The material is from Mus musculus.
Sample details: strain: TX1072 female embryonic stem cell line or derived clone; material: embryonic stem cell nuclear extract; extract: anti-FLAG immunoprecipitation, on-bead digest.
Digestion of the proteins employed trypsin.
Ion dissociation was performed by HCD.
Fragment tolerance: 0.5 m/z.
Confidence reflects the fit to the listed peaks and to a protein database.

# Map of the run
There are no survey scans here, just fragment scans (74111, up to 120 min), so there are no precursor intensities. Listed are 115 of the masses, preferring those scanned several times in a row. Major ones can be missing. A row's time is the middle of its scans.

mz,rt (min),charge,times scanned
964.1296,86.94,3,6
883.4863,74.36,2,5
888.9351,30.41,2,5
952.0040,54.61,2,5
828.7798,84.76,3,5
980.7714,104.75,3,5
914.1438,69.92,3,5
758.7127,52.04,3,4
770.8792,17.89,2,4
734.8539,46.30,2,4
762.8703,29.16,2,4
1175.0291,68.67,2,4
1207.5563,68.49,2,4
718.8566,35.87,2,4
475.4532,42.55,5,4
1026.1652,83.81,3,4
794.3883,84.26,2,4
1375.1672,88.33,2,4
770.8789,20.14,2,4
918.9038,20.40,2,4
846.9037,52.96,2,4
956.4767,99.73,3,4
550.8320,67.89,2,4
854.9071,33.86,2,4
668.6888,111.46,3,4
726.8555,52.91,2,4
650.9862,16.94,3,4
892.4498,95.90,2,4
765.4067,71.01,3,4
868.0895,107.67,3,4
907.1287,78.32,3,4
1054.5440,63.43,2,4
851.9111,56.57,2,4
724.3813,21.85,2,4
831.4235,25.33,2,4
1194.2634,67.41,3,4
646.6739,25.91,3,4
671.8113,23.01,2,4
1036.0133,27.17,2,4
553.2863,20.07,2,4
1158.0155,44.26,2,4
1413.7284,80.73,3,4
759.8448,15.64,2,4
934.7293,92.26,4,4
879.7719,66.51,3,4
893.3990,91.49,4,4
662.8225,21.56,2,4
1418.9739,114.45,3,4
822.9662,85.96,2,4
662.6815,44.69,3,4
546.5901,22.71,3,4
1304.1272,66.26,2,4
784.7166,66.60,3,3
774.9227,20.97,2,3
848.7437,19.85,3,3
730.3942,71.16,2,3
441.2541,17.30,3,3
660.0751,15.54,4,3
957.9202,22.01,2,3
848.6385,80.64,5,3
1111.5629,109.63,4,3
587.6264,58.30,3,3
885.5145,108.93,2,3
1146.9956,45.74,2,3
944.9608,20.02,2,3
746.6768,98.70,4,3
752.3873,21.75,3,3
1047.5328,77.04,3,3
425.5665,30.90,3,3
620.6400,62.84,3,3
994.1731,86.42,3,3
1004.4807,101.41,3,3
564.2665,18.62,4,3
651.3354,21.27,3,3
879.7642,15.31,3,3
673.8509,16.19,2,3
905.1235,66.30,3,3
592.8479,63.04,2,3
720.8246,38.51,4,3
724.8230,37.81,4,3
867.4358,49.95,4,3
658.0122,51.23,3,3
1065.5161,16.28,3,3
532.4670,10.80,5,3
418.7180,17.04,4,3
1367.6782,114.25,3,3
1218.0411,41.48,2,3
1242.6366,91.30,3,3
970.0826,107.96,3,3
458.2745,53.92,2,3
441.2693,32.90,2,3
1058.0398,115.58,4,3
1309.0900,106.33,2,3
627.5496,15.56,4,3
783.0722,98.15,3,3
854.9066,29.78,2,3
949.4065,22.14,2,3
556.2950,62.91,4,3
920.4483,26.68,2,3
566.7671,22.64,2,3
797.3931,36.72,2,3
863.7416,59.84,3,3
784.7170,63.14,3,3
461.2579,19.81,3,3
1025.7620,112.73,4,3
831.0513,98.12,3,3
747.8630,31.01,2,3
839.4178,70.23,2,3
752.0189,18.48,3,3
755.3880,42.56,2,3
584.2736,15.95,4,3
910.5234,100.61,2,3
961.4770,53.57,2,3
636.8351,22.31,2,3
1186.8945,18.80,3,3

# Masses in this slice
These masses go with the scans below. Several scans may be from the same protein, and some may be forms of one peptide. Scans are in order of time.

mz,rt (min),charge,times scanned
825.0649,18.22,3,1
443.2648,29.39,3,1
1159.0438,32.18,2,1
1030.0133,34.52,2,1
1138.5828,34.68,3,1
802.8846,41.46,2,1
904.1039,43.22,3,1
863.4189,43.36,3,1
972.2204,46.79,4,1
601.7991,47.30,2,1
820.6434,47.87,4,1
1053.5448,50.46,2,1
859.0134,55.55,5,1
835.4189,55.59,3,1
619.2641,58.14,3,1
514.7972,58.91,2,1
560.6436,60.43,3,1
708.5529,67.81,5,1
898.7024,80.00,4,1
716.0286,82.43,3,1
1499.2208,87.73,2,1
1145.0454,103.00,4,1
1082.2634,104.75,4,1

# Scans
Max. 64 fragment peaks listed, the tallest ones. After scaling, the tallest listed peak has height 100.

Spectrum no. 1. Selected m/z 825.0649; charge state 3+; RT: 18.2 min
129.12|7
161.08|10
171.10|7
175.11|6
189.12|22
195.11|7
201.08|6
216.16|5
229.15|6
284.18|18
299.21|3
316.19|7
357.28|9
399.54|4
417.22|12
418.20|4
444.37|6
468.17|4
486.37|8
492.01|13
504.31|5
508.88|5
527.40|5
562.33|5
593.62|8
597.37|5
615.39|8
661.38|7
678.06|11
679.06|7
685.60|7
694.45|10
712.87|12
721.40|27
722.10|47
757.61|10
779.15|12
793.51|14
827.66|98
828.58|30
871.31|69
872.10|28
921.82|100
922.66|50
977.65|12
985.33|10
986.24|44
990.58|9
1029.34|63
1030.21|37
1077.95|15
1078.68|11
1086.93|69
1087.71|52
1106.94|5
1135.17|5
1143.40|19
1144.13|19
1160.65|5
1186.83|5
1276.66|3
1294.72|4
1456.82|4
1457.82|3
ID: TSLDSQTSPDSPSSTPSPSPVSRR (confidence 0.99)
Fragment ions:
129.12|7 none
161.08|10 a2
171.10|7 b2-H2O
175.11|6 y1
189.12|22 b2
195.11|7 none
201.08|6 none
216.16|5 none
229.15|6 none
284.18|18 b3-H2O
299.21|3 none
316.19|7 none
357.28|9 none
399.54|4 none
417.22|12 b4
418.20|4 none
444.37|6 none
468.17|4 none
486.37|8 b5-H2O
492.01|13 y9²⁺
504.31|5 b5
508.88|5 none
527.40|5 none
562.33|5 none
593.62|8 none
597.37|5 y5-NH3
615.39|8 b6-NH3
661.38|7 none
678.06|11 y13²⁺
679.06|7 none
685.60|7 none
694.45|10 none
712.87|12 none
721.40|27 y14²⁺
722.10|47 none
757.61|10 none
779.15|12 y15²⁺
793.51|14 none
827.66|98 y16²⁺
828.58|30 none
871.31|69 y17²⁺
872.10|28 none
921.82|100 y18²⁺
922.66|50 none
977.65|12 none
985.33|10 y19²⁺
986.24|44 none
990.58|9 none
1029.34|63 y20²⁺
1030.21|37 none
1077.95|15 y21-H2O²⁺ or y21-NH3²⁺
1078.68|11 none
1086.93|69 y21²⁺
1087.71|52 none
1106.94|5 none
1135.17|5 none
1143.40|19 y22²⁺
1144.13|19 none
1160.65|5 none
1186.83|5 y23²⁺
1276.66|3 none
1294.72|4 none
1456.82|4 none
1457.82|3 none

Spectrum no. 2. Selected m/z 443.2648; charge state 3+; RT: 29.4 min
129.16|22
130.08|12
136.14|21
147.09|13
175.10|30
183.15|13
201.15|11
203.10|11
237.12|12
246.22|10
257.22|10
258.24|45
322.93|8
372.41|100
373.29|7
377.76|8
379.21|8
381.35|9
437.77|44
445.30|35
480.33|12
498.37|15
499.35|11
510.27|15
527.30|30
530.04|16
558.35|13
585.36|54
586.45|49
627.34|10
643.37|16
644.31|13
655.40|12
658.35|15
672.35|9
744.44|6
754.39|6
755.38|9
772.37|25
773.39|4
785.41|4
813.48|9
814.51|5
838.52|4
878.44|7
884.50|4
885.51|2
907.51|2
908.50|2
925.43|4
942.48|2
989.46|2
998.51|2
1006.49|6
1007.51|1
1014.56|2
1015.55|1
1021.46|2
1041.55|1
ID: RLSLDVEALRR (confidence 0.99)
Fragment ions:
129.16|22 a1
130.08|12 none
136.14|21 none
147.09|13 none
175.10|30 y1
183.15|13 none
201.15|11 none
203.10|11 none
237.12|12 none
246.22|10 none
257.22|10 none
258.24|45 y4²⁺
322.93|8 y5²⁺
372.41|100 y6²⁺
373.29|7 none
377.76|8 none
379.21|8 none
381.35|9 none
437.77|44 none
445.30|35 none
480.33|12 none
498.37|15 y4-NH3
499.35|11 none
510.27|15 none
527.30|30 none
530.04|16 y9²⁺
558.35|13 none
585.36|54 b5
586.45|49 none
627.34|10 y5-NH3
643.37|16 none
644.31|13 none
655.40|12 none
658.35|15 none
672.35|9 none
744.44|6 none
754.39|6 none
755.38|9 none
772.37|25 none
773.39|4 none
785.41|4 none
813.48|9 b7
814.51|5 b7 M+1
838.52|4 none
878.44|7 none
884.50|4 b8
885.51|2 b8 M+1
907.51|2 none
908.50|2 none
925.43|4 none
942.48|2 none
989.46|2 none
998.51|2 none
1006.49|6 none
1007.51|1 none
1014.56|2 none
1015.55|1 none
1021.46|2 none
1041.55|1 none

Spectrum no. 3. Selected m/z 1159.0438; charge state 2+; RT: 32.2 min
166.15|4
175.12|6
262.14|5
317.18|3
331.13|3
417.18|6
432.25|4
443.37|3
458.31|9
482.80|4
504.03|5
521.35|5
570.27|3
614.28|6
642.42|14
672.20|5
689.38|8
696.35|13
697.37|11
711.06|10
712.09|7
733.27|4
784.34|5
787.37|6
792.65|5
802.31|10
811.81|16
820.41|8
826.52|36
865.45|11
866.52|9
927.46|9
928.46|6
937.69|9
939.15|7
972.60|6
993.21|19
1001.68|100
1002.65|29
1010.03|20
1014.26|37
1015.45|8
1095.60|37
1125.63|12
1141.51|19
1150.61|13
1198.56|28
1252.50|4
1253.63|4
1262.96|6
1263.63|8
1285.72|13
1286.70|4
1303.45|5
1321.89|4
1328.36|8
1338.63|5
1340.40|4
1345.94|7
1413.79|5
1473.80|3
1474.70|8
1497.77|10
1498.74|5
ID: TSLDSQTSPDSPSSTPSPSPVSR (confidence 0.99)
Fragment ions:
166.15|4 none
175.12|6 y1
262.14|5 y2
317.18|3 none
331.13|3 none
417.18|6 b4
432.25|4 none
443.37|3 none
458.31|9 y4
482.80|4 none
504.03|5 none
521.35|5 none
570.27|3 none
614.28|6 b6-H2O
642.42|14 y6
672.20|5 none
689.38|8 none
696.35|13 none
697.37|11 none
711.06|10 none
712.09|7 none
733.27|4 b7
784.34|5 none
787.37|6 none
792.65|5 none
802.31|10 b8-H2O
811.81|16 none
820.41|8 b8
826.52|36 y8
865.45|11 none
866.52|9 none
927.46|9 y9
928.46|6 y9 M+1
937.69|9 none
939.15|7 none
972.60|6 none
993.21|19 none
1001.68|100 none
1002.65|29 none
1010.03|20 none
1014.26|37 none
1015.45|8 none
1095.60|37 none
1125.63|12 none
1141.51|19 none
1150.61|13 none
1198.56|28 y12 or b12-H2O
1252.50|4 none
1253.63|4 none
1262.96|6 none
1263.63|8 none
1285.72|13 y13
1286.70|4 none
1303.45|5 b13
1321.89|4 none
1328.36|8 none
1338.63|5 none
1340.40|4 none
1345.94|7 none
1413.79|5 none
1473.80|3 b15-H2O
1474.70|8 b15-NH3
1497.77|10 y15
1498.74|5 y15 M+1

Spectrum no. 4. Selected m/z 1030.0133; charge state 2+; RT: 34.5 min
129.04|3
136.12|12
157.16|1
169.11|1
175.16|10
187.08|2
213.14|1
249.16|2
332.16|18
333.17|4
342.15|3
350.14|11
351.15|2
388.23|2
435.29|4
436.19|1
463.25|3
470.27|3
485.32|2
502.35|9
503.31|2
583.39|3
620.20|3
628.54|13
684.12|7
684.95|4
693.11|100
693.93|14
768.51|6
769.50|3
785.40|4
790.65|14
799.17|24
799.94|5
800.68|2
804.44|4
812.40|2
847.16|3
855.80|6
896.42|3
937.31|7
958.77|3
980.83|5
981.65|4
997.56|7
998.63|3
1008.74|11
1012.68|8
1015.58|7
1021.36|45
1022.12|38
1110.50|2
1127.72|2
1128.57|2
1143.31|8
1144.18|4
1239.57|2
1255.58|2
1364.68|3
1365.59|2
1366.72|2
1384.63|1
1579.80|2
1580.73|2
ID: VSYIPDEQITQGPENGRR (confidence 0.99)
Fragment ions:
129.04|3 none
136.12|12 immonium Y
157.16|1 y1-H2O
169.11|1 b2-H2O
175.16|10 y1
187.08|2 b2
213.14|1 none
249.16|2 none
332.16|18 b3-H2O
333.17|4 none
342.15|3 none
350.14|11 b3
351.15|2 b3 M+1
388.23|2 y3
435.29|4 a4
436.19|1 none
463.25|3 b4
470.27|3 none
485.32|2 none
502.35|9 y4
503.31|2 y4 M+1
583.39|3 none
620.20|3 none
628.54|13 y11²⁺
684.12|7 none
684.95|4 none
693.11|100 y12²⁺
693.93|14 none
768.51|6 y7-NH3
769.50|3 y7-NH3 M+1
785.40|4 y7
790.65|14 none
799.17|24 y14²⁺
799.94|5 none
800.68|2 none
804.44|4 b7
812.40|2 none
847.16|3 none
855.80|6 none
896.42|3 y8-NH3
937.31|7 y16²⁺
958.77|3 none
980.83|5 y17²⁺
981.65|4 none
997.56|7 y9-NH3
998.63|3 y9-NH3 M+1
1008.74|11 none
1012.68|8 none
1015.58|7 none
1021.36|45 p-H2O²⁺
1022.12|38 none
1110.50|2 y10-NH3
1127.72|2 none
1128.57|2 b10-H2O
1143.31|8 none
1144.18|4 none
1239.57|2 none
1255.58|2 none
1364.68|3 none
1365.59|2 none
1366.72|2 none
1384.63|1 none
1579.80|2 none
1580.73|2 none

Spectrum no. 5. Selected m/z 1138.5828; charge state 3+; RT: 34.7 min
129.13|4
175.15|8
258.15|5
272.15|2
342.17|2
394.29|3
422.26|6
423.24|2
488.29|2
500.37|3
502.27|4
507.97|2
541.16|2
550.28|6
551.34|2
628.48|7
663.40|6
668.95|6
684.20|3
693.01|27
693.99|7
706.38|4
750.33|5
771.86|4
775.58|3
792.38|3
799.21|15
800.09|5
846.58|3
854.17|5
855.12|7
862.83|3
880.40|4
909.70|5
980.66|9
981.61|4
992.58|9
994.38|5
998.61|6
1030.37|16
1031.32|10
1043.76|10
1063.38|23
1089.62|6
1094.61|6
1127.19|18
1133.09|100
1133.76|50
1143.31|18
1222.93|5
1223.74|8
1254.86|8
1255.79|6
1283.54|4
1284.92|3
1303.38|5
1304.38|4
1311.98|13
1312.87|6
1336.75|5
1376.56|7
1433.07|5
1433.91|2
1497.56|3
Compared with scan 4, the neutral mass is about 1354.71 Da heavier. Recurring here: that scan's y1, y4, y11²⁺, y12²⁺, y14²⁺ and y17²⁺.
ID: LNGHQLENHALKVSYIPDEQITQGPENGRR (confidence 0.99)
Fragment ions:
129.13|4 none
175.15|8 y1
258.15|5 none
272.15|2 none
342.17|2 none
394.29|3 a4
422.26|6 b4
423.24|2 b4 M+1
488.29|2 none
500.37|3 none
502.27|4 y4
507.97|2 y9²⁺
541.16|2 none
550.28|6 b5
551.34|2 b5 M+1
628.48|7 y11²⁺
663.40|6 b6
668.95|6 none
684.20|3 none
693.01|27 y12²⁺
693.99|7 none
706.38|4 none
750.33|5 none
771.86|4 none
775.58|3 none
792.38|3 b7
799.21|15 y14²⁺
800.09|5 none
846.58|3 none
854.17|5 none
855.12|7 none
862.83|3 none
880.40|4 none
909.70|5 b16²⁺
980.66|9 y17²⁺
981.61|4 none
992.58|9 y26-H2O³⁺ or y26-NH3³⁺
994.38|5 none
998.61|6 none
1030.37|16 y18²⁺
1031.32|10 none
1043.76|10 b9
1063.38|23 none
1089.62|6 none
1094.61|6 none
1127.19|18 none
1133.09|100 none
1133.76|50 none
1143.31|18 none
1222.93|5 none
1223.74|8 none
1254.86|8 y22²⁺
1255.79|6 none
1283.54|4 none
1284.92|3 none
1303.38|5 none
1304.38|4 none
1311.98|13 y23²⁺
1312.87|6 none
1336.75|5 none
1376.56|7 y24²⁺
1433.07|5 y25²⁺
1433.91|2 none
1497.56|3 none

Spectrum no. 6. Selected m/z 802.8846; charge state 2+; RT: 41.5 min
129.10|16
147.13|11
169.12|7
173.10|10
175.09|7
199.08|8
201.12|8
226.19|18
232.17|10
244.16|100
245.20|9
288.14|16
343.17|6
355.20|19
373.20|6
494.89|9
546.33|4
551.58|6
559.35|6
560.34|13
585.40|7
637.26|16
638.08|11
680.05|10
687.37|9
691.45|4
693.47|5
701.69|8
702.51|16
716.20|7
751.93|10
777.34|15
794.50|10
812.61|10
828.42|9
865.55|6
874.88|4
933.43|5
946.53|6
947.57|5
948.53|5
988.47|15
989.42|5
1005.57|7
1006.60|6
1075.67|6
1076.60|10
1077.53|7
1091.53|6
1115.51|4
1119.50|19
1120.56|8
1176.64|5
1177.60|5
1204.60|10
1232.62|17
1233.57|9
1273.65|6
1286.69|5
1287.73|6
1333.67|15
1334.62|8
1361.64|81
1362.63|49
ID: MDRGVSMPNMLEPK (confidence 0.99)
Fragment ions:
129.10|16 y1-H2O
147.13|11 y1
169.12|7 none
173.10|10 none
175.09|7 none
199.08|8 none
201.12|8 none
226.19|18 y2-H2O
232.17|10 none
244.16|100 y2
245.20|9 none
288.14|16 none
343.17|6 none
355.20|19 y3-H2O
373.20|6 y3
494.89|9 b9²⁺
546.33|4 none
551.58|6 none
559.35|6 b5
560.34|13 b10²⁺
585.40|7 none
637.26|16 none
638.08|11 none
680.05|10 y12²⁺
687.37|9 none
691.45|4 none
693.47|5 none
701.69|8 none
702.51|16 none
716.20|7 none
751.93|10 none
777.34|15 b7
794.50|10 none
812.61|10 none
828.42|9 y7
865.55|6 none
874.88|4 none
933.43|5 none
946.53|6 none
947.57|5 none
948.53|5 none
988.47|15 b9
989.42|5 b9 M+1
1005.57|7 none
1006.60|6 none
1075.67|6 none
1076.60|10 none
1077.53|7 none
1091.53|6 a10
1115.51|4 none
1119.50|19 b10
1120.56|8 b10 M+1
1176.64|5 none
1177.60|5 none
1204.60|10 a11
1232.62|17 b11
1233.57|9 b11 M+1
1273.65|6 none
1286.69|5 none
1287.73|6 none
1333.67|15 a12
1334.62|8 none
1361.64|81 b12
1362.63|49 b12 M+1

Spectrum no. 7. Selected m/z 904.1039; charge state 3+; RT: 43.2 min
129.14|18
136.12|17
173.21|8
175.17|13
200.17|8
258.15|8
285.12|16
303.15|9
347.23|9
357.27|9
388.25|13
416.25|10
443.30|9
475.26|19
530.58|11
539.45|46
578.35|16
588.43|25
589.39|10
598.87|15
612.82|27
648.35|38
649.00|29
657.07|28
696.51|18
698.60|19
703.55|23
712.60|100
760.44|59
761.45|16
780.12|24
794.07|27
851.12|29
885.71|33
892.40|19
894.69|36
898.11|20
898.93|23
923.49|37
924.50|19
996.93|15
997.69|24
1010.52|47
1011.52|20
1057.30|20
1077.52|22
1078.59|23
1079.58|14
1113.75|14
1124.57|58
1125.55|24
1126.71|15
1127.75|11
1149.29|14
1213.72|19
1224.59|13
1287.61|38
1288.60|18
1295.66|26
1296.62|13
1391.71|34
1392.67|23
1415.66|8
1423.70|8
ID: NGLHRPVSTDFAQYNSYGDISGGVR (confidence 0.99)
Fragment ions:
129.14|18 none
136.12|17 immonium Y
173.21|8 none
175.17|13 y1
200.17|8 none
258.15|8 none
285.12|16 b3
303.15|9 none
347.23|9 none
357.27|9 none
388.25|13 y4
416.25|10 none
443.30|9 none
475.26|19 y5
530.58|11 none
539.45|46 b10²⁺
578.35|16 b5
588.43|25 y6
589.39|10 y6 M+1
598.87|15 none
612.82|27 b11²⁺
648.35|38 b12²⁺
649.00|29 none
657.07|28 none
696.51|18 none
698.60|19 none
703.55|23 y7 or b13-H2O²⁺
712.60|100 b13²⁺
760.44|59 y8
761.45|16 y8 M+1
780.12|24 none
794.07|27 b14²⁺
851.12|29 b15²⁺
885.71|33 b16-H2O²⁺
892.40|19 none
894.69|36 b16²⁺
898.11|20 p-H2O³⁺
898.93|23 none
923.49|37 y9
924.50|19 y9 M+1
996.93|15 none
997.69|24 none
1010.52|47 y10
1011.52|20 y10 M+1
1057.30|20 none
1077.52|22 b10
1078.59|23 none
1079.58|14 none
1113.75|14 none
1124.57|58 y11
1125.55|24 y11 M+1
1126.71|15 none
1127.75|11 none
1149.29|14 none
1213.72|19 y22²⁺
1224.59|13 b11
1287.61|38 y12
1288.60|18 y12 M+1
1295.66|26 b12
1296.62|13 b12 M+1
1391.71|34 none
1392.67|23 none
1415.66|8 y13
1423.70|8 b13

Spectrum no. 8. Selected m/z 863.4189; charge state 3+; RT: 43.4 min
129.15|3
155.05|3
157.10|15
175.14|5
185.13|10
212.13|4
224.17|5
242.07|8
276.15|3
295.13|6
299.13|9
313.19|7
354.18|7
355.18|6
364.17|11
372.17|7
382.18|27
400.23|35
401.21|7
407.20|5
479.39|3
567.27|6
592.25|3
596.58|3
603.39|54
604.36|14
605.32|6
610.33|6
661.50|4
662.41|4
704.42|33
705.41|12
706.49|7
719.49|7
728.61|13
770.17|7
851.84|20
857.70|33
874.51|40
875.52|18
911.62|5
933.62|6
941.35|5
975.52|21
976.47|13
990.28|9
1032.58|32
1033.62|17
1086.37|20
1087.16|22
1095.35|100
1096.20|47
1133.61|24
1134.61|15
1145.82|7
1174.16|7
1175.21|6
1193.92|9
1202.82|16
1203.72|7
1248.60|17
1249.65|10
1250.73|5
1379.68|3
ID: SPGGTPLNNKENMDTGTGLTPVMTR (confidence 0.99)
Fragment ions:
129.15|3 none
155.05|3 none
157.10|15 a2 or y1-H2O
175.14|5 y1
185.13|10 b2
212.13|4 none
224.17|5 b3-H2O
242.07|8 b3
276.15|3 y2
295.13|6 none
299.13|9 b4
313.19|7 none
354.18|7 none
355.18|6 none
364.17|11 none
372.17|7 a5
382.18|27 b5-H2O
400.23|35 b5
401.21|7 b5 M+1
407.20|5 y3
479.39|3 none
567.27|6 y11²⁺
592.25|3 b7-H2O
596.58|3 none
603.39|54 y5
604.36|14 y5 M+1
605.32|6 none
610.33|6 b7
661.50|4 none
662.41|4 none
704.42|33 y6
705.41|12 y6 M+1
706.49|7 none
719.49|7 b14-H2O²⁺
728.61|13 b14²⁺
770.17|7 none
851.84|20 none
857.70|33 p-H2O³⁺
874.51|40 y8
875.52|18 y8 M+1
911.62|5 none
933.62|6 none
941.35|5 none
975.52|21 y9
976.47|13 y9 M+1
990.28|9 y18²⁺
1032.58|32 y10
1033.62|17 y10 M+1
1086.37|20 none
1087.16|22 none
1095.35|100 y20²⁺
1096.20|47 none
1133.61|24 y11
1134.61|15 y11 M+1
1145.82|7 y21²⁺
1174.16|7 y22²⁺
1175.21|6 none
1193.92|9 none
1202.82|16 y23²⁺
1203.72|7 none
1248.60|17 y12
1249.65|10 y12 M+1
1250.73|5 none
1379.68|3 y13

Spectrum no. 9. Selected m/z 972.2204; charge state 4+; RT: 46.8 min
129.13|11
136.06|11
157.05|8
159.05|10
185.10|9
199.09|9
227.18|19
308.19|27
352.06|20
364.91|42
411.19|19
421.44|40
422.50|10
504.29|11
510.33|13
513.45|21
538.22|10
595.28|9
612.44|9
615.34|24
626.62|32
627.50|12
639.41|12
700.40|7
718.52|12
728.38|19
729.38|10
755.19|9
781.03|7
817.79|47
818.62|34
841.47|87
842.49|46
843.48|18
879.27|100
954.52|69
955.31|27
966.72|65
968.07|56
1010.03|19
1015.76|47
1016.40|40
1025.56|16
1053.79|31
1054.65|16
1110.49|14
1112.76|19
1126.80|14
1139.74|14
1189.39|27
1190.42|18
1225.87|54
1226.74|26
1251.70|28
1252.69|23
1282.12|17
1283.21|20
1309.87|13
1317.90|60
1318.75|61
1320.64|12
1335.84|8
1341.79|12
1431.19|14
ID: RSFSHLLPSPEPSPEGSYVGQHSQGLGGHYADSYLK with an M+1 precursor (confidence 0.70); else RSFSHLLPSPEPSPEGSYVGQHSQ(deam)GLGGHYADSYLK (confidence 0.10); else RSFSHLLPSPEPSPEGSYVGQ(deam)HSQGLGGHYADSYLK (confidence 0.05); else anything else (confidence 0.15)
Fragment ions for the first candidate:
129.13|11 a1 or y1-H2O
136.06|11 immonium Y
157.05|8 none
159.05|10 none
185.10|9 none
199.09|9 none
227.18|19 b2-NH3
308.19|27 b5²⁺
352.06|20 none
364.91|42 b6²⁺
411.19|19 none
421.44|40 b7²⁺
422.50|10 none
504.29|11 none
510.33|13 y4
513.45|21 b9²⁺
538.22|10 none
595.28|9 none
612.44|9 y11²⁺
615.34|24 b5
626.62|32 b11²⁺
627.50|12 none
639.41|12 none
700.40|7 a6
718.52|12 b13²⁺
728.38|19 b6
729.38|10 b6 M+1
755.19|9 none
781.03|7 none
817.79|47 y23³⁺
818.62|34 none
841.47|87 b7
842.49|46 b7 M+1
843.48|18 none
879.27|100 none
954.52|69 y27³⁺
955.31|27 none
966.72|65 none
968.07|56 none
1010.03|19 none
1015.76|47 y29³⁺
1016.40|40 none
1025.56|16 b9
1053.79|31 none
1054.65|16 none
1110.49|14 y10
1112.76|19 y21²⁺
1126.80|14 none
1139.74|14 none
1189.39|27 none
1190.42|18 none
1225.87|54 y23²⁺
1226.74|26 none
1251.70|28 b11
1252.69|23 b11 M+1
1282.12|17 none
1283.21|20 none
1309.87|13 none
1317.90|60 y25²⁺
1318.75|61 none
1320.64|12 none
1335.84|8 none
1341.79|12 none
1431.19|14 none

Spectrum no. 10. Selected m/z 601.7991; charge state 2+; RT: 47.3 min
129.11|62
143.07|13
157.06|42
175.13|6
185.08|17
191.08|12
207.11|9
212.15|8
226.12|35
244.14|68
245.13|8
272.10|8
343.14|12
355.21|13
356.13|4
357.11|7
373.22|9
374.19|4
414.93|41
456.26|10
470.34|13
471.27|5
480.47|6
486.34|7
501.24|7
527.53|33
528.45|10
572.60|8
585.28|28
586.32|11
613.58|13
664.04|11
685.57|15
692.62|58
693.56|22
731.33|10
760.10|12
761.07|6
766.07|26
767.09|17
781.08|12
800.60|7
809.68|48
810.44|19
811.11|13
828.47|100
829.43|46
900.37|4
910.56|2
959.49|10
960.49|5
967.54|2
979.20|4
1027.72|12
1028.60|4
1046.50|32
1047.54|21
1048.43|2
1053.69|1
Compared with scan 6, this peptide measures about 402.17 Da lighter. Recurring here: that scan's y3 and y7. Moved by the same mass: that scan's b5 to 157.06 (b2 here).
ID: GVSMPNMLEPK (confidence 0.99)
Fragment ions:
129.11|62 a2
143.07|13 none
157.06|42 b2
175.13|6 none
185.08|17 none
191.08|12 none
207.11|9 none
212.15|8 none
226.12|35 b3-H2O or y2-H2O
244.14|68 y2 or b3
245.13|8 none
272.10|8 none
343.14|12 none
355.21|13 y3-H2O
356.13|4 none
357.11|7 b4-H2O
373.22|9 y3
374.19|4 none
414.93|41 y7²⁺
456.26|10 none
470.34|13 none
471.27|5 none
480.47|6 y8²⁺
486.34|7 y4
501.24|7 none
527.53|33 none
528.45|10 none
572.60|8 none
585.28|28 none
586.32|11 none
613.58|13 none
664.04|11 none
685.57|15 none
692.62|58 none
693.56|22 none
731.33|10 y6
760.10|12 none
761.07|6 none
766.07|26 none
767.09|17 none
781.08|12 none
800.60|7 none
809.68|48 none
810.44|19 none
811.11|13 none
828.47|100 y7
829.43|46 y7 M+1
900.37|4 none
910.56|2 none
959.49|10 y8
960.49|5 y8 M+1
967.54|2 none
979.20|4 none
1027.72|12 none
1028.60|4 none
1046.50|32 y9
1047.54|21 y9 M+1
1048.43|2 none
1053.69|1 none

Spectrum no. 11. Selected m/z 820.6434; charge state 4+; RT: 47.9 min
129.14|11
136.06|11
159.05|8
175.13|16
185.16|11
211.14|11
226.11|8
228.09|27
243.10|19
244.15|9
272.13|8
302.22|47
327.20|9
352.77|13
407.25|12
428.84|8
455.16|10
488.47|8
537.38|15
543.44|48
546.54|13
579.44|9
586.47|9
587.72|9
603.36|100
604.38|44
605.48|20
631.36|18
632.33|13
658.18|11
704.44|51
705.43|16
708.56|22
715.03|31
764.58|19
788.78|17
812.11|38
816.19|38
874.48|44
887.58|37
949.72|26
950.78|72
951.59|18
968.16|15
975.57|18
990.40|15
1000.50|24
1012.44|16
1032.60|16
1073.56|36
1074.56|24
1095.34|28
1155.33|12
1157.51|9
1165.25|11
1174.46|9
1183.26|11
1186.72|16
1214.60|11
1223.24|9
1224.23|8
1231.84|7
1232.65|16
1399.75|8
Relative to scan 8, the neutral mass is about 691.31 Da heavier. The peaks in common include scan 8's y3, y5, y6, y8, y9, y10, y20²⁺ and y22²⁺.
ID: VQVERS(ph)PGGTPLNNKENMDTGTGLTPVMTR (confidence 0.80); else VQVERSPGGT(ph)PLNNKENMDTGTGLTPVMTR (confidence 0.10)
The site of the modification is ambiguous.
Fragment ions for the first candidate:
129.14|11 none
136.06|11 none
159.05|8 none
175.13|16 y1
185.16|11 none
211.14|11 b2-NH3
226.11|8 none
228.09|27 b2
243.10|19 none
244.15|9 none
272.13|8 none
302.22|47 y5²⁺
327.20|9 b3
352.77|13 y6²⁺
407.25|12 y3
428.84|8 none
455.16|10 none
488.47|8 y9²⁺
537.38|15 none
543.44|48 none
546.54|13 b10²⁺
579.44|9 none
586.47|9 none
587.72|9 none
603.36|100 y5
604.38|44 y5 M+1
605.48|20 none
631.36|18 none
632.33|13 none
658.18|11 none
704.44|51 y6
705.43|16 y6 M+1
708.56|22 b13²⁺
715.03|31 none
764.58|19 none
788.78|17 none
812.11|38 y15²⁺
816.19|38 p-H2O⁴⁺
874.48|44 y8
887.58|37 none
949.72|26 none
950.78|72 b17²⁺
951.59|18 none
968.16|15 none
975.57|18 y9
990.40|15 b9 or y18²⁺
1000.50|24 none
1012.44|16 none
1032.60|16 y10
1073.56|36 b10-H2O or b19²⁺
1074.56|24 none
1095.34|28 y20²⁺
1155.33|12 none
1157.51|9 none
1165.25|11 y22-H2O²⁺
1174.46|9 y22²⁺
1183.26|11 b23-H3PO4²⁺
1186.72|16 none
1214.60|11 none
1223.24|9 b23-H2O²⁺
1224.23|8 none
1231.84|7 none
1232.65|16 none
1399.75|8 none

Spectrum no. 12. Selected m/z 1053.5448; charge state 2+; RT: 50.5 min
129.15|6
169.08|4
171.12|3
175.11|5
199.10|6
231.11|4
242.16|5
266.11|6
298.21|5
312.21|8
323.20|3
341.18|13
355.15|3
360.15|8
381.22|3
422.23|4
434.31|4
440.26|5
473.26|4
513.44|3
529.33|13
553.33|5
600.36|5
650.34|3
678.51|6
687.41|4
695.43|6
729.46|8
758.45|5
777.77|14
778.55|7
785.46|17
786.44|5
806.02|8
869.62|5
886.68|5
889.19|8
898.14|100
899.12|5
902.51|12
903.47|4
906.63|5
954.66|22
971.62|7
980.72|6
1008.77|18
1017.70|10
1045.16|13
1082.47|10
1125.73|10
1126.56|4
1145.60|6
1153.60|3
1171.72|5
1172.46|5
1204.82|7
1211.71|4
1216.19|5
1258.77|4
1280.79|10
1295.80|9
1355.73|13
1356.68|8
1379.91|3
ID: TPLPSGPTPLQDGSASAPGTVR (confidence 0.99)
Fragment ions:
129.15|6 none
169.08|4 none
171.12|3 a2
175.11|5 y1
199.10|6 b2
231.11|4 none
242.16|5 none
266.11|6 none
298.21|5 none
312.21|8 b3
323.20|3 none
341.18|13 none
355.15|3 none
360.15|8 none
381.22|3 a4
422.23|4 none
434.31|4 none
440.26|5 none
473.26|4 none
513.44|3 none
529.33|13 y5
553.33|5 b6
600.36|5 y6
650.34|3 b7
678.51|6 y14²⁺
687.41|4 y7
695.43|6 none
729.46|8 none
758.45|5 y8
777.77|14 y16²⁺
778.55|7 none
785.46|17 none
786.44|5 none
806.02|8 y17²⁺
869.62|5 none
886.68|5 none
889.19|8 none
898.14|100 y19²⁺
899.12|5 none
902.51|12 y10
903.47|4 y10 M+1
906.63|5 none
954.66|22 y20²⁺
971.62|7 none
980.72|6 none
1008.77|18 none
1017.70|10 y11
1045.16|13 none
1082.47|10 none
1125.73|10 none
1126.56|4 none
1145.60|6 y12
1153.60|3 none
1171.72|5 none
1172.46|5 none
1204.82|7 none
1211.71|4 none
1216.19|5 none
1258.77|4 y13
1280.79|10 none
1295.80|9 none
1355.73|13 y14
1356.68|8 y14 M+1
1379.91|3 none

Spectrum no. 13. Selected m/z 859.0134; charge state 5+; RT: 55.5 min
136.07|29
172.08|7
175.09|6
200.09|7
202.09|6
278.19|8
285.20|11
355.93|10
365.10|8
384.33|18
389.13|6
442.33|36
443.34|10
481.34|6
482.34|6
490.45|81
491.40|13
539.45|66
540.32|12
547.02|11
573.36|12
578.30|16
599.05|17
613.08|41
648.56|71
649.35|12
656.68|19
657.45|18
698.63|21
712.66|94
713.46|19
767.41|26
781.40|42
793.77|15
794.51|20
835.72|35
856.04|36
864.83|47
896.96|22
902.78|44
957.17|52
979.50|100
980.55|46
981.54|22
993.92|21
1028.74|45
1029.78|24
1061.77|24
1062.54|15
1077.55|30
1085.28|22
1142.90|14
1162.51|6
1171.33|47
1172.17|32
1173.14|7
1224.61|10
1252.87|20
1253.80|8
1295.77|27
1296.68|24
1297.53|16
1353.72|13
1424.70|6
Relative to scan 7, this peptide measures about 1580.74 Da heavier. Shared peaks include that scan's b10, b10²⁺, b11, b11²⁺, b12, b12²⁺, b13²⁺ and y1.
ID: NGLHRPVSTDFAQYNSYGDISGGVRDYQTLPDGHMPAVR (confidence 0.99)
Fragment ions:
136.07|29 immonium Y
172.08|7 b2
175.09|6 y1
200.09|7 none
202.09|6 none
278.19|8 none
285.20|11 b3
355.93|10 y6²⁺
365.10|8 none
384.33|18 y7²⁺
389.13|6 none
442.33|36 y4
443.34|10 y4 M+1
481.34|6 none
482.34|6 none
490.45|81 y9²⁺
491.40|13 none
539.45|66 b10²⁺
540.32|12 none
547.02|11 y10²⁺
573.36|12 y5
578.30|16 b5
599.05|17 none
613.08|41 b11²⁺
648.56|71 b12²⁺
649.35|12 none
656.68|19 none
657.45|18 none
698.63|21 none
712.66|94 b13²⁺
713.46|19 none
767.41|26 y7
781.40|42 y22³⁺
793.77|15 none
794.51|20 none
835.72|35 y23³⁺
856.04|36 none
864.83|47 y24³⁺
896.96|22 none
902.78|44 y25³⁺
957.17|52 y26³⁺
979.50|100 y9
980.55|46 y9 M+1
981.54|22 none
993.92|21 none
1028.74|45 y19²⁺
1029.78|24 none
1061.77|24 none
1062.54|15 none
1077.55|30 b10
1085.28|22 y20²⁺
1142.90|14 y21²⁺
1162.51|6 none
1171.33|47 y22²⁺
1172.17|32 none
1173.14|7 none
1224.61|10 b11
1252.87|20 y23²⁺
1253.80|8 none
1295.77|27 b12
1296.68|24 b12 M+1
1297.53|16 none
1353.72|13 none
1424.70|6 none

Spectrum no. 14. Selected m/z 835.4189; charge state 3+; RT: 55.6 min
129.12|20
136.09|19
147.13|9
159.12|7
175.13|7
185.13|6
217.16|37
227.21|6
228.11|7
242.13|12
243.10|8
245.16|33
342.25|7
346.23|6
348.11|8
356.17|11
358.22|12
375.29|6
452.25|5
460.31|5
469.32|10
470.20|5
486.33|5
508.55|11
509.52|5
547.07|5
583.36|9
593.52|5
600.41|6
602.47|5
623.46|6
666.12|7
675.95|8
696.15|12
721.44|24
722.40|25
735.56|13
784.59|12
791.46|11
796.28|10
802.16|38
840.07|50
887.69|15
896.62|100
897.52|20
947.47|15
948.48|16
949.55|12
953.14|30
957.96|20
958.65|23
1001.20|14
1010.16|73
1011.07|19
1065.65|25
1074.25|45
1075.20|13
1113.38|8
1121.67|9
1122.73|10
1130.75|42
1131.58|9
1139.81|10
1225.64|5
ID: MLLQNILSQTEEGSSRQENAQK (confidence 0.99)
Fragment ions:
129.12|20 y1-H2O
136.09|19 none
147.13|9 y1
159.12|7 none
175.13|7 none
185.13|6 none
217.16|37 a2
227.21|6 b2-H2O
228.11|7 none
242.13|12 none
243.10|8 none
245.16|33 b2
342.25|7 none
346.23|6 y3
348.11|8 none
356.17|11 none
358.22|12 b3
375.29|6 none
452.25|5 none
460.31|5 y4
469.32|10 b4-NH3
470.20|5 none
486.33|5 b4
508.55|11 none
509.52|5 none
547.07|5 none
583.36|9 b5-NH3
593.52|5 none
600.41|6 b5
602.47|5 none
623.46|6 none
666.12|7 none
675.95|8 none
696.15|12 none
721.44|24 none
722.40|25 none
735.56|13 none
784.59|12 none
791.46|11 none
796.28|10 y14²⁺
802.16|38 none
840.07|50 y15²⁺
887.69|15 none
896.62|100 y16²⁺
897.52|20 none
947.47|15 none
948.48|16 none
949.55|12 none
953.14|30 y17²⁺
957.96|20 none
958.65|23 b17²⁺
1001.20|14 y18-H2O²⁺
1010.16|73 y18²⁺
1011.07|19 none
1065.65|25 none
1074.25|45 y19²⁺
1075.20|13 none
1113.38|8 none
1121.67|9 y20-H2O²⁺
1122.73|10 none
1130.75|42 y20²⁺
1131.58|9 none
1139.81|10 none
1225.64|5 none

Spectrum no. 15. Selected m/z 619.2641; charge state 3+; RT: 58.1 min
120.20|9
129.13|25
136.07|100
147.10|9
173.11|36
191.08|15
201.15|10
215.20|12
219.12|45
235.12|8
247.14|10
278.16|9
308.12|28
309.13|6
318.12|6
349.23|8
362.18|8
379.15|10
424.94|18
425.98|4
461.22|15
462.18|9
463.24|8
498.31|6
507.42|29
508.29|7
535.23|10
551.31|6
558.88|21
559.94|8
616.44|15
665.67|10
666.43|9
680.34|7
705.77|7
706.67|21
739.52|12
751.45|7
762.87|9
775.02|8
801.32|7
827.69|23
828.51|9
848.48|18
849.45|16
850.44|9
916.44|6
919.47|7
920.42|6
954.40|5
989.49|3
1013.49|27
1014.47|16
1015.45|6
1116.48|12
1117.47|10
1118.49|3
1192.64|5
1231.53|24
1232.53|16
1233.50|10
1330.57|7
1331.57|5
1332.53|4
ID: SGYAFVDCPDEHWAMK (confidence 0.99)
Fragment ions:
120.20|9 immonium F
129.13|25 y1-H2O
136.07|100 immonium Y
147.10|9 y1
173.11|36 none
191.08|15 none
201.15|10 none
215.20|12 none
219.12|45 none
235.12|8 none
247.14|10 none
278.16|9 y2
308.12|28 b3
309.13|6 none
318.12|6 none
349.23|8 y3
362.18|8 none
379.15|10 b4
424.94|18 none
425.98|4 none
461.22|15 none
462.18|9 none
463.24|8 none
498.31|6 none
507.42|29 y8²⁺
508.29|7 none
535.23|10 y4
551.31|6 none
558.88|21 y9²⁺
559.94|8 none
616.44|15 y10²⁺
665.67|10 y11²⁺
666.43|9 none
680.34|7 none
705.77|7 none
706.67|21 none
739.52|12 y12²⁺
751.45|7 none
762.87|9 none
775.02|8 y13²⁺
801.32|7 y6
827.69|23 none
828.51|9 none
848.48|18 none
849.45|16 none
850.44|9 none
916.44|6 y7
919.47|7 none
920.42|6 none
954.40|5 none
989.49|3 none
1013.49|27 y8
1014.47|16 y8 M+1
1015.45|6 none
1116.48|12 y9
1117.47|10 y9 M+1
1118.49|3 none
1192.64|5 none
1231.53|24 y10
1232.53|16 y10 M+1
1233.50|10 none
1330.57|7 y11
1331.57|5 y11 M+1
1332.53|4 none

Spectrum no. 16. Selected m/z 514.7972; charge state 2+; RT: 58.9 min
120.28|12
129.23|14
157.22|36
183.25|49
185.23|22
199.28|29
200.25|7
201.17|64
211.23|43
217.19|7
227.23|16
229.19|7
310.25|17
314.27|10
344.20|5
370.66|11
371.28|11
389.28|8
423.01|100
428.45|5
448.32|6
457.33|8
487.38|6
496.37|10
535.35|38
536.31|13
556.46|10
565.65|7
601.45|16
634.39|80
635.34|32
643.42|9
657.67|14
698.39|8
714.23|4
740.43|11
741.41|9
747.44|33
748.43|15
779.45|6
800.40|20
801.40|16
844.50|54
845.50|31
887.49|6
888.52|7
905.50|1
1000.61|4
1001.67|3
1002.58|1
ID: ALPLVSWSR (confidence 0.99)
Fragment ions:
120.28|12 none
129.23|14 none
157.22|36 a2
183.25|49 none
185.23|22 b2
199.28|29 none
200.25|7 none
201.17|64 none
211.23|43 none
217.19|7 none
227.23|16 none
229.19|7 none
310.25|17 none
314.27|10 none
344.20|5 none
370.66|11 none
371.28|11 none
389.28|8 none
423.01|100 y7²⁺
428.45|5 none
448.32|6 y3
457.33|8 none
487.38|6 none
496.37|10 none
535.35|38 y4
536.31|13 y4 M+1
556.46|10 none
565.65|7 none
601.45|16 none
634.39|80 y5
635.34|32 y5 M+1
643.42|9 none
657.67|14 none
698.39|8 none
714.23|4 none
740.43|11 none
741.41|9 none
747.44|33 y6
748.43|15 y6 M+1
779.45|6 none
800.40|20 none
801.40|16 none
844.50|54 y7
845.50|31 y7 M+1
887.49|6 none
888.52|7 none
905.50|1 none
1000.61|4 none
1001.67|3 none
1002.58|1 none

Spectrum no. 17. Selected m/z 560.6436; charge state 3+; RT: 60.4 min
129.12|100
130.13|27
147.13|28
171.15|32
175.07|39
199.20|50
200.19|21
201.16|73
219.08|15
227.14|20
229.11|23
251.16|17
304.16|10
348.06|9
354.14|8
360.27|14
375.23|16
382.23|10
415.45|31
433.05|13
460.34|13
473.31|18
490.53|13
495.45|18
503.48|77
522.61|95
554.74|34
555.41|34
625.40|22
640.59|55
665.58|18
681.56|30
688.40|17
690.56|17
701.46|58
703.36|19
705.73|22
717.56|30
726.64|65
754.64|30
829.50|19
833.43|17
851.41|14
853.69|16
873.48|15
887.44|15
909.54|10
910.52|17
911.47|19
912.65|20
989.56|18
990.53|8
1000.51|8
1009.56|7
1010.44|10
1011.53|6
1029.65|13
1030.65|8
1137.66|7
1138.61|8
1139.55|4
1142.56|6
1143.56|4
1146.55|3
ID: DGPMHITVKDLLNVK (confidence 0.99)
Fragment ions:
129.12|100 y1-H2O
130.13|27 none
147.13|28 y1
171.15|32 none
175.07|39 none
199.20|50 none
200.19|21 none
201.16|73 b4²⁺
219.08|15 none
227.14|20 none
229.11|23 y2-NH3
251.16|17 none
304.16|10 none
348.06|9 none
354.14|8 none
360.27|14 y3
375.23|16 none
382.23|10 none
415.45|31 y7²⁺
433.05|13 none
460.34|13 none
473.31|18 y4
490.53|13 b9²⁺
495.45|18 none
503.48|77 y13³⁺
522.61|95 y14³⁺
554.74|34 p-H2O³⁺
555.41|34 none
625.40|22 none
640.59|55 y11²⁺
665.58|18 none
681.56|30 none
688.40|17 none
690.56|17 none
701.46|58 y6
703.36|19 none
705.73|22 y12²⁺
717.56|30 none
726.64|65 none
754.64|30 y13²⁺
829.50|19 y7
833.43|17 b8-H2O
851.41|14 b8
853.69|16 none
873.48|15 none
887.44|15 none
909.54|10 none
910.52|17 none
911.47|19 none
912.65|20 none
989.56|18 none
990.53|8 none
1000.51|8 none
1009.56|7 none
1010.44|10 none
1011.53|6 none
1029.65|13 y9
1030.65|8 y9 M+1
1137.66|7 none
1138.61|8 none
1139.55|4 none
1142.56|6 y10
1143.56|4 y10 M+1
1146.55|3 none

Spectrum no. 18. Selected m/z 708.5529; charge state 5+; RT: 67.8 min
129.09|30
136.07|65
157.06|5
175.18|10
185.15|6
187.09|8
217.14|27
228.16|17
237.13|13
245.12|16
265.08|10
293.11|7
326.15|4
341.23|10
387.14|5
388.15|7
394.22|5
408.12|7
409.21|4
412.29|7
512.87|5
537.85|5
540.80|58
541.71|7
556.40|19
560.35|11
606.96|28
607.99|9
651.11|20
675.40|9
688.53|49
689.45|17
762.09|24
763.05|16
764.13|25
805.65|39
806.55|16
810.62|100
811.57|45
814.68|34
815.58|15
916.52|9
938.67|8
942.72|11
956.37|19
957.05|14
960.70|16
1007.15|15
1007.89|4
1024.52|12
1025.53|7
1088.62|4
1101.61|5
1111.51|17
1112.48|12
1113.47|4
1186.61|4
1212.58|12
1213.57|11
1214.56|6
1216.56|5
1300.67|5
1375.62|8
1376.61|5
ID: VKAIYDIERPDLITYEPFYTSGYEDKQER (confidence 0.99)
Fragment ions:
129.09|30 none
136.07|65 immonium Y
157.06|5 y1-H2O
175.18|10 y1
185.15|6 none
187.09|8 none
217.14|27 none
228.16|17 b2
237.13|13 none
245.12|16 none
265.08|10 none
293.11|7 none
326.15|4 none
341.23|10 none
387.14|5 none
388.15|7 none
394.22|5 b4-H2O
408.12|7 none
409.21|4 none
412.29|7 b4
512.87|5 y8²⁺
537.85|5 none
540.80|58 none
541.71|7 none
556.40|19 y9²⁺
560.35|11 y4
606.96|28 y10²⁺
607.99|9 none
651.11|20 b11²⁺
675.40|9 y5
688.53|49 y11²⁺
689.45|17 none
762.09|24 y12²⁺
763.05|16 none
764.13|25 b13²⁺
805.65|39 b14-H2O²⁺
806.55|16 none
810.62|100 none
811.57|45 none
814.68|34 b14²⁺
815.58|15 none
916.52|9 none
938.67|8 none
942.72|11 none
956.37|19 y15²⁺
957.05|14 none
960.70|16 b16²⁺
1007.15|15 y16²⁺
1007.89|4 none
1024.52|12 y8
1025.53|7 y8 M+1
1088.62|4 b9
1101.61|5 none
1111.51|17 y9
1112.48|12 y9 M+1
1113.47|4 none
1186.61|4 none
1212.58|12 y10
1213.57|11 y10 M+1
1214.56|6 none
1216.56|5 none
1300.67|5 b11
1375.62|8 y11
1376.61|5 y11 M+1

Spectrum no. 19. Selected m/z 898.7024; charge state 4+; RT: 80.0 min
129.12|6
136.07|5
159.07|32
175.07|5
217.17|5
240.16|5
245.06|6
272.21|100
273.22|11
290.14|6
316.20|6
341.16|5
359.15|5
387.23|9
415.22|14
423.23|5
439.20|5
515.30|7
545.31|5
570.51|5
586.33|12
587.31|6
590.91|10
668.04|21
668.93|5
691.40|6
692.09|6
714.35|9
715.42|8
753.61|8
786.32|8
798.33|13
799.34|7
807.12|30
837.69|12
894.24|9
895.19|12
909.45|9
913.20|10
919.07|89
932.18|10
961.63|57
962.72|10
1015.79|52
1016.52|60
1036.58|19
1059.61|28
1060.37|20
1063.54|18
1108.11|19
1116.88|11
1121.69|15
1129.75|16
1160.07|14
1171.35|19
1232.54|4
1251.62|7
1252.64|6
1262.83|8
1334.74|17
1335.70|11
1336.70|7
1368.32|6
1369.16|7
ID: FPAAQAPDPNEIPKIETDHWPGPPSLAAVGTDPR (confidence 0.90)
Fragment ions:
129.12|6 none
136.07|5 none
159.07|32 immonium W
175.07|5 y1
217.17|5 a2
240.16|5 none
245.06|6 b2
272.21|100 y2
273.22|11 none
290.14|6 none
316.20|6 b3
341.16|5 none
359.15|5 none
387.23|9 y3 or b4
415.22|14 none
423.23|5 none
439.20|5 none
515.30|7 b5
545.31|5 y5
570.51|5 none
586.33|12 b6
587.31|6 b6 M+1
590.91|10 y12²⁺
668.04|21 y14²⁺
668.93|5 none
691.40|6 none
692.09|6 none
714.35|9 none
715.42|8 none
753.61|8 b20³⁺
786.32|8 y8
798.33|13 b8
799.34|7 b8 M+1
807.12|30 none
837.69|12 none
894.24|9 none
895.19|12 none
909.45|9 none
913.20|10 none
919.07|89 none
932.18|10 y26³⁺
961.63|57 none
962.72|10 none
1015.79|52 none
1016.52|60 b29³⁺
1036.58|19 b19²⁺
1059.61|28 none
1060.37|20 none
1063.54|18 none
1108.11|19 none
1116.88|11 y32³⁺
1121.69|15 none
1129.75|16 b20²⁺
1160.07|14 none
1171.35|19 y22²⁺
1232.54|4 none
1251.62|7 b12
1252.64|6 b12 M+1
1262.83|8 none
1334.74|17 y14
1335.70|11 y14 M+1
1336.70|7 none
1368.32|6 none
1369.16|7 none

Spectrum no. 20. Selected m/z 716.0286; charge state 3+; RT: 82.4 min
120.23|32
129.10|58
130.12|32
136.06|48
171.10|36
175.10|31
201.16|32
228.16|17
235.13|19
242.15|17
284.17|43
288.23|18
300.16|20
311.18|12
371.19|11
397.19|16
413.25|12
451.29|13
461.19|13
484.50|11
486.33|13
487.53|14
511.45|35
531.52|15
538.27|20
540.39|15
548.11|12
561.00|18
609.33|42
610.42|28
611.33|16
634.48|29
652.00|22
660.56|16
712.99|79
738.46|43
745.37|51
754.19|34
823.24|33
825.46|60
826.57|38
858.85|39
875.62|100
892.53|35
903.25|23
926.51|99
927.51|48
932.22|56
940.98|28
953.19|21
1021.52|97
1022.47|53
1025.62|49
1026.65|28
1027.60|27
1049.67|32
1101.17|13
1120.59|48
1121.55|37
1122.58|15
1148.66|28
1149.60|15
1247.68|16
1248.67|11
ID: RMQESLFEVVTSEASYLR with an M+1 precursor (confidence 0.99)
Fragment ions:
120.23|32 immonium F
129.10|58 a1
130.12|32 none
136.06|48 immonium Y
171.10|36 none
175.10|31 y1
201.16|32 none
228.16|17 none
235.13|19 none
242.15|17 none
284.17|43 none
288.23|18 y2 or b2
300.16|20 none
311.18|12 none
371.19|11 none
397.19|16 none
413.25|12 y7²⁺
451.29|13 y3
461.19|13 none
484.50|11 none
486.33|13 none
487.53|14 none
511.45|35 b8²⁺
531.52|15 none
538.27|20 y4
540.39|15 none
548.11|12 none
561.00|18 b9²⁺
609.33|42 y5
610.42|28 none
611.33|16 none
634.48|29 none
652.00|22 b11-H2O²⁺
660.56|16 none
712.99|79 none
738.46|43 y6
745.37|51 b6
754.19|34 none
823.24|33 none
825.46|60 y7
826.57|38 y7 M+1
858.85|39 none
875.62|100 none
892.53|35 b7
903.25|23 none
926.51|99 y8
927.51|48 y8 M+1
932.22|56 none
940.98|28 none
953.19|21 none
1021.52|97 b8
1022.47|53 b8 M+1
1025.62|49 y9
1026.65|28 y9 M+1
1027.60|27 none
1049.67|32 none
1101.17|13 none
1120.59|48 b9
1121.55|37 b9 M+1
1122.58|15 none
1148.66|28 none
1149.60|15 none
1247.68|16 none
1248.67|11 none

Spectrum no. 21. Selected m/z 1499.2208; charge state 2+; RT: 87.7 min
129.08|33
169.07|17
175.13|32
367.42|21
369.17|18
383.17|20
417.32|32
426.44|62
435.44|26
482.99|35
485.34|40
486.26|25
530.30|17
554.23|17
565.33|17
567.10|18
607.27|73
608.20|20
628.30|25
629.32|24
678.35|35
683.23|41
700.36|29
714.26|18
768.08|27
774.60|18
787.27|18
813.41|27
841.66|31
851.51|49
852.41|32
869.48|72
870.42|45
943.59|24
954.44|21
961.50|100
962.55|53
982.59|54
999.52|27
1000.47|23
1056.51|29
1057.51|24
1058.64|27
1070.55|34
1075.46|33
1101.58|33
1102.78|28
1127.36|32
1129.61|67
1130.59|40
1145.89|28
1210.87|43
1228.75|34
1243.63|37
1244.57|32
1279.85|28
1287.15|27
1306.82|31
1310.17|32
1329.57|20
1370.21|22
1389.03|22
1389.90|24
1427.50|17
ID: AAVLSEELWGVGEDGGPSPANPGEAPTFSR (confidence 0.90)
Fragment ions:
129.08|33 none
169.07|17 none
175.13|32 y1
367.42|21 none
369.17|18 none
383.17|20 none
417.32|32 none
426.44|62 none
435.44|26 none
482.99|35 none
485.34|40 none
486.26|25 none
530.30|17 none
554.23|17 none
565.33|17 none
567.10|18 none
607.27|73 y5
608.20|20 y5 M+1
628.30|25 none
629.32|24 none
678.35|35 y6
683.23|41 none
700.36|29 b7
714.26|18 none
768.08|27 none
774.60|18 none
787.27|18 none
813.41|27 b8
841.66|31 none
851.51|49 none
852.41|32 none
869.48|72 none
870.42|45 none
943.59|24 none
954.44|21 none
961.50|100 y9
962.55|53 y9 M+1
982.59|54 none
999.52|27 b9
1000.47|23 none
1056.51|29 b10
1057.51|24 none
1058.64|27 none
1070.55|34 none
1075.46|33 y10
1101.58|33 none
1102.78|28 none
1127.36|32 none
1129.61|67 none
1130.59|40 none
1145.89|28 none
1210.87|43 none
1228.75|34 none
1243.63|37 y12
1244.57|32 y12 M+1
1279.85|28 none
1287.15|27 none
1306.82|31 none
1310.17|32 none
1329.57|20 none
1370.21|22 none
1389.03|22 none
1389.90|24 none
1427.50|17 none

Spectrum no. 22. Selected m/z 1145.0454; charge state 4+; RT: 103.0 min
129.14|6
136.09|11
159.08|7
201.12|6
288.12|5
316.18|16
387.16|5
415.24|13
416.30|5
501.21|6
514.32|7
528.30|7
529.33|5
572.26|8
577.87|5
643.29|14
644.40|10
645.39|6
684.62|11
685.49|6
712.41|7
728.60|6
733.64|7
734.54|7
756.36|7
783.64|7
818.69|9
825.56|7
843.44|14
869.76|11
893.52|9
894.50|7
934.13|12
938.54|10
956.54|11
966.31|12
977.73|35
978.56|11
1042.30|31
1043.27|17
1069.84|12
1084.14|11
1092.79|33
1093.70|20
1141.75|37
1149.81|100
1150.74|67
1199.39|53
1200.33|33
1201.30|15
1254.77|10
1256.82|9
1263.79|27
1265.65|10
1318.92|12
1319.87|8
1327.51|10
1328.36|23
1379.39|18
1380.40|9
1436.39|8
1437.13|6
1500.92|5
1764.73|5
ID: WEVLDSLLAQYGTVENCEQVN(deam)TESETAVVNVTYSNREQTR with an M+1 precursor (confidence 0.30); else WEVLDSLLAQYGTVENCEQVNTESETAVVNVTYSNREQTR with an M+2 precursor (confidence 0.20); else WEVLDSLLAQYGTVENCEQVNTESETAVVN(deam)VTYSNREQTR with an M+1 precursor (confidence 0.15); else WEVLDSLLAQYGTVENCEQVNTESETAVVNVTYSN(deam)REQTR with an M+1 precursor (confidence 0.10); else anything else (confidence 0.25)
Either deamidation, or the instrument picked a heavier isotope.
Fragment ions for the first candidate:
129.14|6 none
136.09|11 immonium Y
159.08|7 none
201.12|6 none
288.12|5 a2
316.18|16 b2
387.16|5 none
415.24|13 b3
416.30|5 none
501.21|6 none
514.32|7 b9²⁺
528.30|7 b4
529.33|5 none
572.26|8 none
577.87|5 y9²⁺
643.29|14 b5
644.40|10 none
645.39|6 none
684.62|11 y11²⁺
685.49|6 none
712.41|7 b6-H2O
728.60|6 none
733.64|7 none
734.54|7 none
756.36|7 none
783.64|7 y13²⁺
818.69|9 none
825.56|7 b7-H2O
843.44|14 b7
869.76|11 y15²⁺
893.52|9 none
894.50|7 none
934.13|12 y16²⁺
938.54|10 b8-H2O
956.54|11 b8
966.31|12 none
977.73|35 y17²⁺
978.56|11 none
1042.30|31 y18²⁺
1043.27|17 none
1069.84|12 none
1084.14|11 none
1092.79|33 y19²⁺
1093.70|20 none
1141.75|37 none
1149.81|100 y20²⁺
1150.74|67 none
1199.39|53 y21²⁺
1200.33|33 none
1201.30|15 none
1254.77|10 y22-H2O²⁺
1256.82|9 none
1263.79|27 y22²⁺
1265.65|10 none
1318.92|12 none
1319.87|8 none
1327.51|10 none
1328.36|23 y23²⁺
1379.39|18 none
1380.40|9 none
1436.39|8 none
1437.13|6 y25²⁺
1500.92|5 none
1764.73|5 none

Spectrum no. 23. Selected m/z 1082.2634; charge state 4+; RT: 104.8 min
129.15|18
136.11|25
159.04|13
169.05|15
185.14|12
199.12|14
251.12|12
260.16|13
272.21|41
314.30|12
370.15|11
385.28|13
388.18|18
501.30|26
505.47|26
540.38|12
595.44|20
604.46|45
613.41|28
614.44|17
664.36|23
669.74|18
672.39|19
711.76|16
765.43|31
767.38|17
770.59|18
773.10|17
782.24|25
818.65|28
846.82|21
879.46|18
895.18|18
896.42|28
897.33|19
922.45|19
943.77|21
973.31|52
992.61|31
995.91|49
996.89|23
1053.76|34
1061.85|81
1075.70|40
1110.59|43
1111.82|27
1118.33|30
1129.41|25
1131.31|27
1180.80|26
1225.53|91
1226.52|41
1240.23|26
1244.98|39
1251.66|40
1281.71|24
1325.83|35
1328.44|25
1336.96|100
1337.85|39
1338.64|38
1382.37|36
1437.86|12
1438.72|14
ID: RGYFNEELSEILSDPSDDTKGFFDPN(deam)TEENLTYLQLK (confidence 0.25); else RGYFNEELSEILSDPSDDTKGFFDPNTEEN(deam)LTYLQLK (confidence 0.25); else RGYFNEELSEILSDPSDDTKGFFDPNTEENLTYLQLK with an M+1 precursor (confidence 0.10); else anything else (confidence 0.40)
Fragment ions for the first candidate:
129.15|18 a1 or y1-H2O
136.11|25 immonium Y
159.04|13 none
169.05|15 none
185.14|12 none
199.12|14 none
251.12|12 none
260.16|13 y2
272.21|41 none
314.30|12 none
370.15|11 none
385.28|13 none
388.18|18 y3
501.30|26 y4
505.47|26 b8²⁺
540.38|12 none
595.44|20 none
604.46|45 none
613.41|28 b10²⁺
614.44|17 none
664.36|23 y5
669.74|18 b11²⁺
672.39|19 none
711.76|16 none
765.43|31 y6
767.38|17 b6
770.59|18 none
773.10|17 none
782.24|25 none
818.65|28 none
846.82|21 none
879.46|18 b7-NH3
895.18|18 none
896.42|28 b7
897.33|19 b7 M+1
922.45|19 none
943.77|21 none
973.31|52 none
992.61|31 y8
995.91|49 none
996.89|23 none
1053.76|34 none
1061.85|81 none
1075.70|40 none
1110.59|43 none
1111.82|27 none
1118.33|30 none
1129.41|25 none
1131.31|27 none
1180.80|26 none
1225.53|91 b10
1226.52|41 b10 M+1
1240.23|26 none
1244.98|39 y21²⁺
1251.66|40 none
1281.71|24 none
1325.83|35 none
1328.44|25 none
1336.96|100 y23²⁺
1337.85|39 none
1338.64|38 none
1382.37|36 b24²⁺
1437.86|12 none
1438.72|14 none

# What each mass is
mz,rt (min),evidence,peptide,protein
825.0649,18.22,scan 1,TSLDSQTSPDSPSSTPSPSPVSRR,Arhgef15
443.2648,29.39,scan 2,RLSLDVEALRR,Dsp
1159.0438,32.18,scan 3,TSLDSQTSPDSPSSTPSPSPVSR,Arhgef15
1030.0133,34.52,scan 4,VSYIPDEQITQGPENGRR,Igf2bp1
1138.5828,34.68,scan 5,LNGHQLENHALKVSYIPDEQITQGPENGRR,Igf2bp1
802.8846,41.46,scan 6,MDRGVSMPNMLEPK,Ablim1
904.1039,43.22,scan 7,NGLHRPVSTDFAQYNSYGDISGGVR,Ablim1
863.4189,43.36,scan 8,SPGGTPLNNKENMDTGTGLTPVMTR,Prr11
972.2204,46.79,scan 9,RSFSHLLPSPEPSPEGSYVGQHSQGLGGHYADSYLK with an M+1 precursor (modification uncertain),Raver1
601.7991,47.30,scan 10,GVSMPNMLEPK,Ablim1
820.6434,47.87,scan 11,VQVERS(ph)PGGTPLNNKENMDTGTGLTPVMTR (site uncertain),Prr11
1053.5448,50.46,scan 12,TPLPSGPTPLQDGSASAPGTVR,Arhgef15
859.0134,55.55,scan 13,NGLHRPVSTDFAQYNSYGDISGGVRDYQTLPDGHMPAVR,Ablim1
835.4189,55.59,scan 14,MLLQNILSQTEEGSSRQENAQK,Arhgef15
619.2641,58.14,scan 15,SGYAFVDCPDEHWAMK,Igf2bp1
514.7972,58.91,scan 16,ALPLVSWSR,Arhgef15
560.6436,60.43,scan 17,DGPMHITVKDLLNVK,Prr11
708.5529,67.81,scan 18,VKAIYDIERPDLITYEPFYTSGYEDKQER,Ablim1
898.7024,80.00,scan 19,FPAAQAPDPNEIPKIETDHWPGPPSLAAVGTDPR,Ablim1
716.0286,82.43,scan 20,RMQESLFEVVTSEASYLR with an M+1 precursor,Arhgef15
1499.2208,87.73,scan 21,AAVLSEELWGVGEDGGPSPANPGEAPTFSR,Arhgef15
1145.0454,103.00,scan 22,WEVLDSLLAQYGTVENCEQVN(deam)TESETAVVNVTYSNREQTR with an M+1 precursor (only a guess),"Igf2bp1, if the peptide is right"
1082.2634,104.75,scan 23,RGYFNEELSEILSDPSDDTKGFFDPN(deam)TEENLTYLQLK (only a guess),"Dsp, if the peptide is right"

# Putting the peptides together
- Scans 1, 3, 12, 14, 16, 20 and 21: 7 peptides of Rho guanine nucleotide exchange factor 15 (Arhgef15, Q5FWH6). These scans cover residues 83-106, 129-150, 366-395, 425-442, 573-594 and 633-641 of its 849 residues.
- Scans 4, 5 and 15: 3 peptides of Insulin-like growth factor 2 mRNA-binding protein 1 (Igf2bp1, O88477). These scans cover residues 37-52 and 139-168 of its 577 residues. Scan 22 may belong here too.
- Scans 6, 7, 10, 13, 18 and 19: 6 peptides of Actin-binding LIM protein 1 (Ablim1, Q8K4G5). These scans cover residues 436-464, 634-667 and 745-797 of its 861 residues.
- Scans 8, 11 and 17: 3 peptides of Proline-rich protein 11 (Prr11, Q8BHE0). These scans cover residues 229-243 and 310-339 of its 368 residues.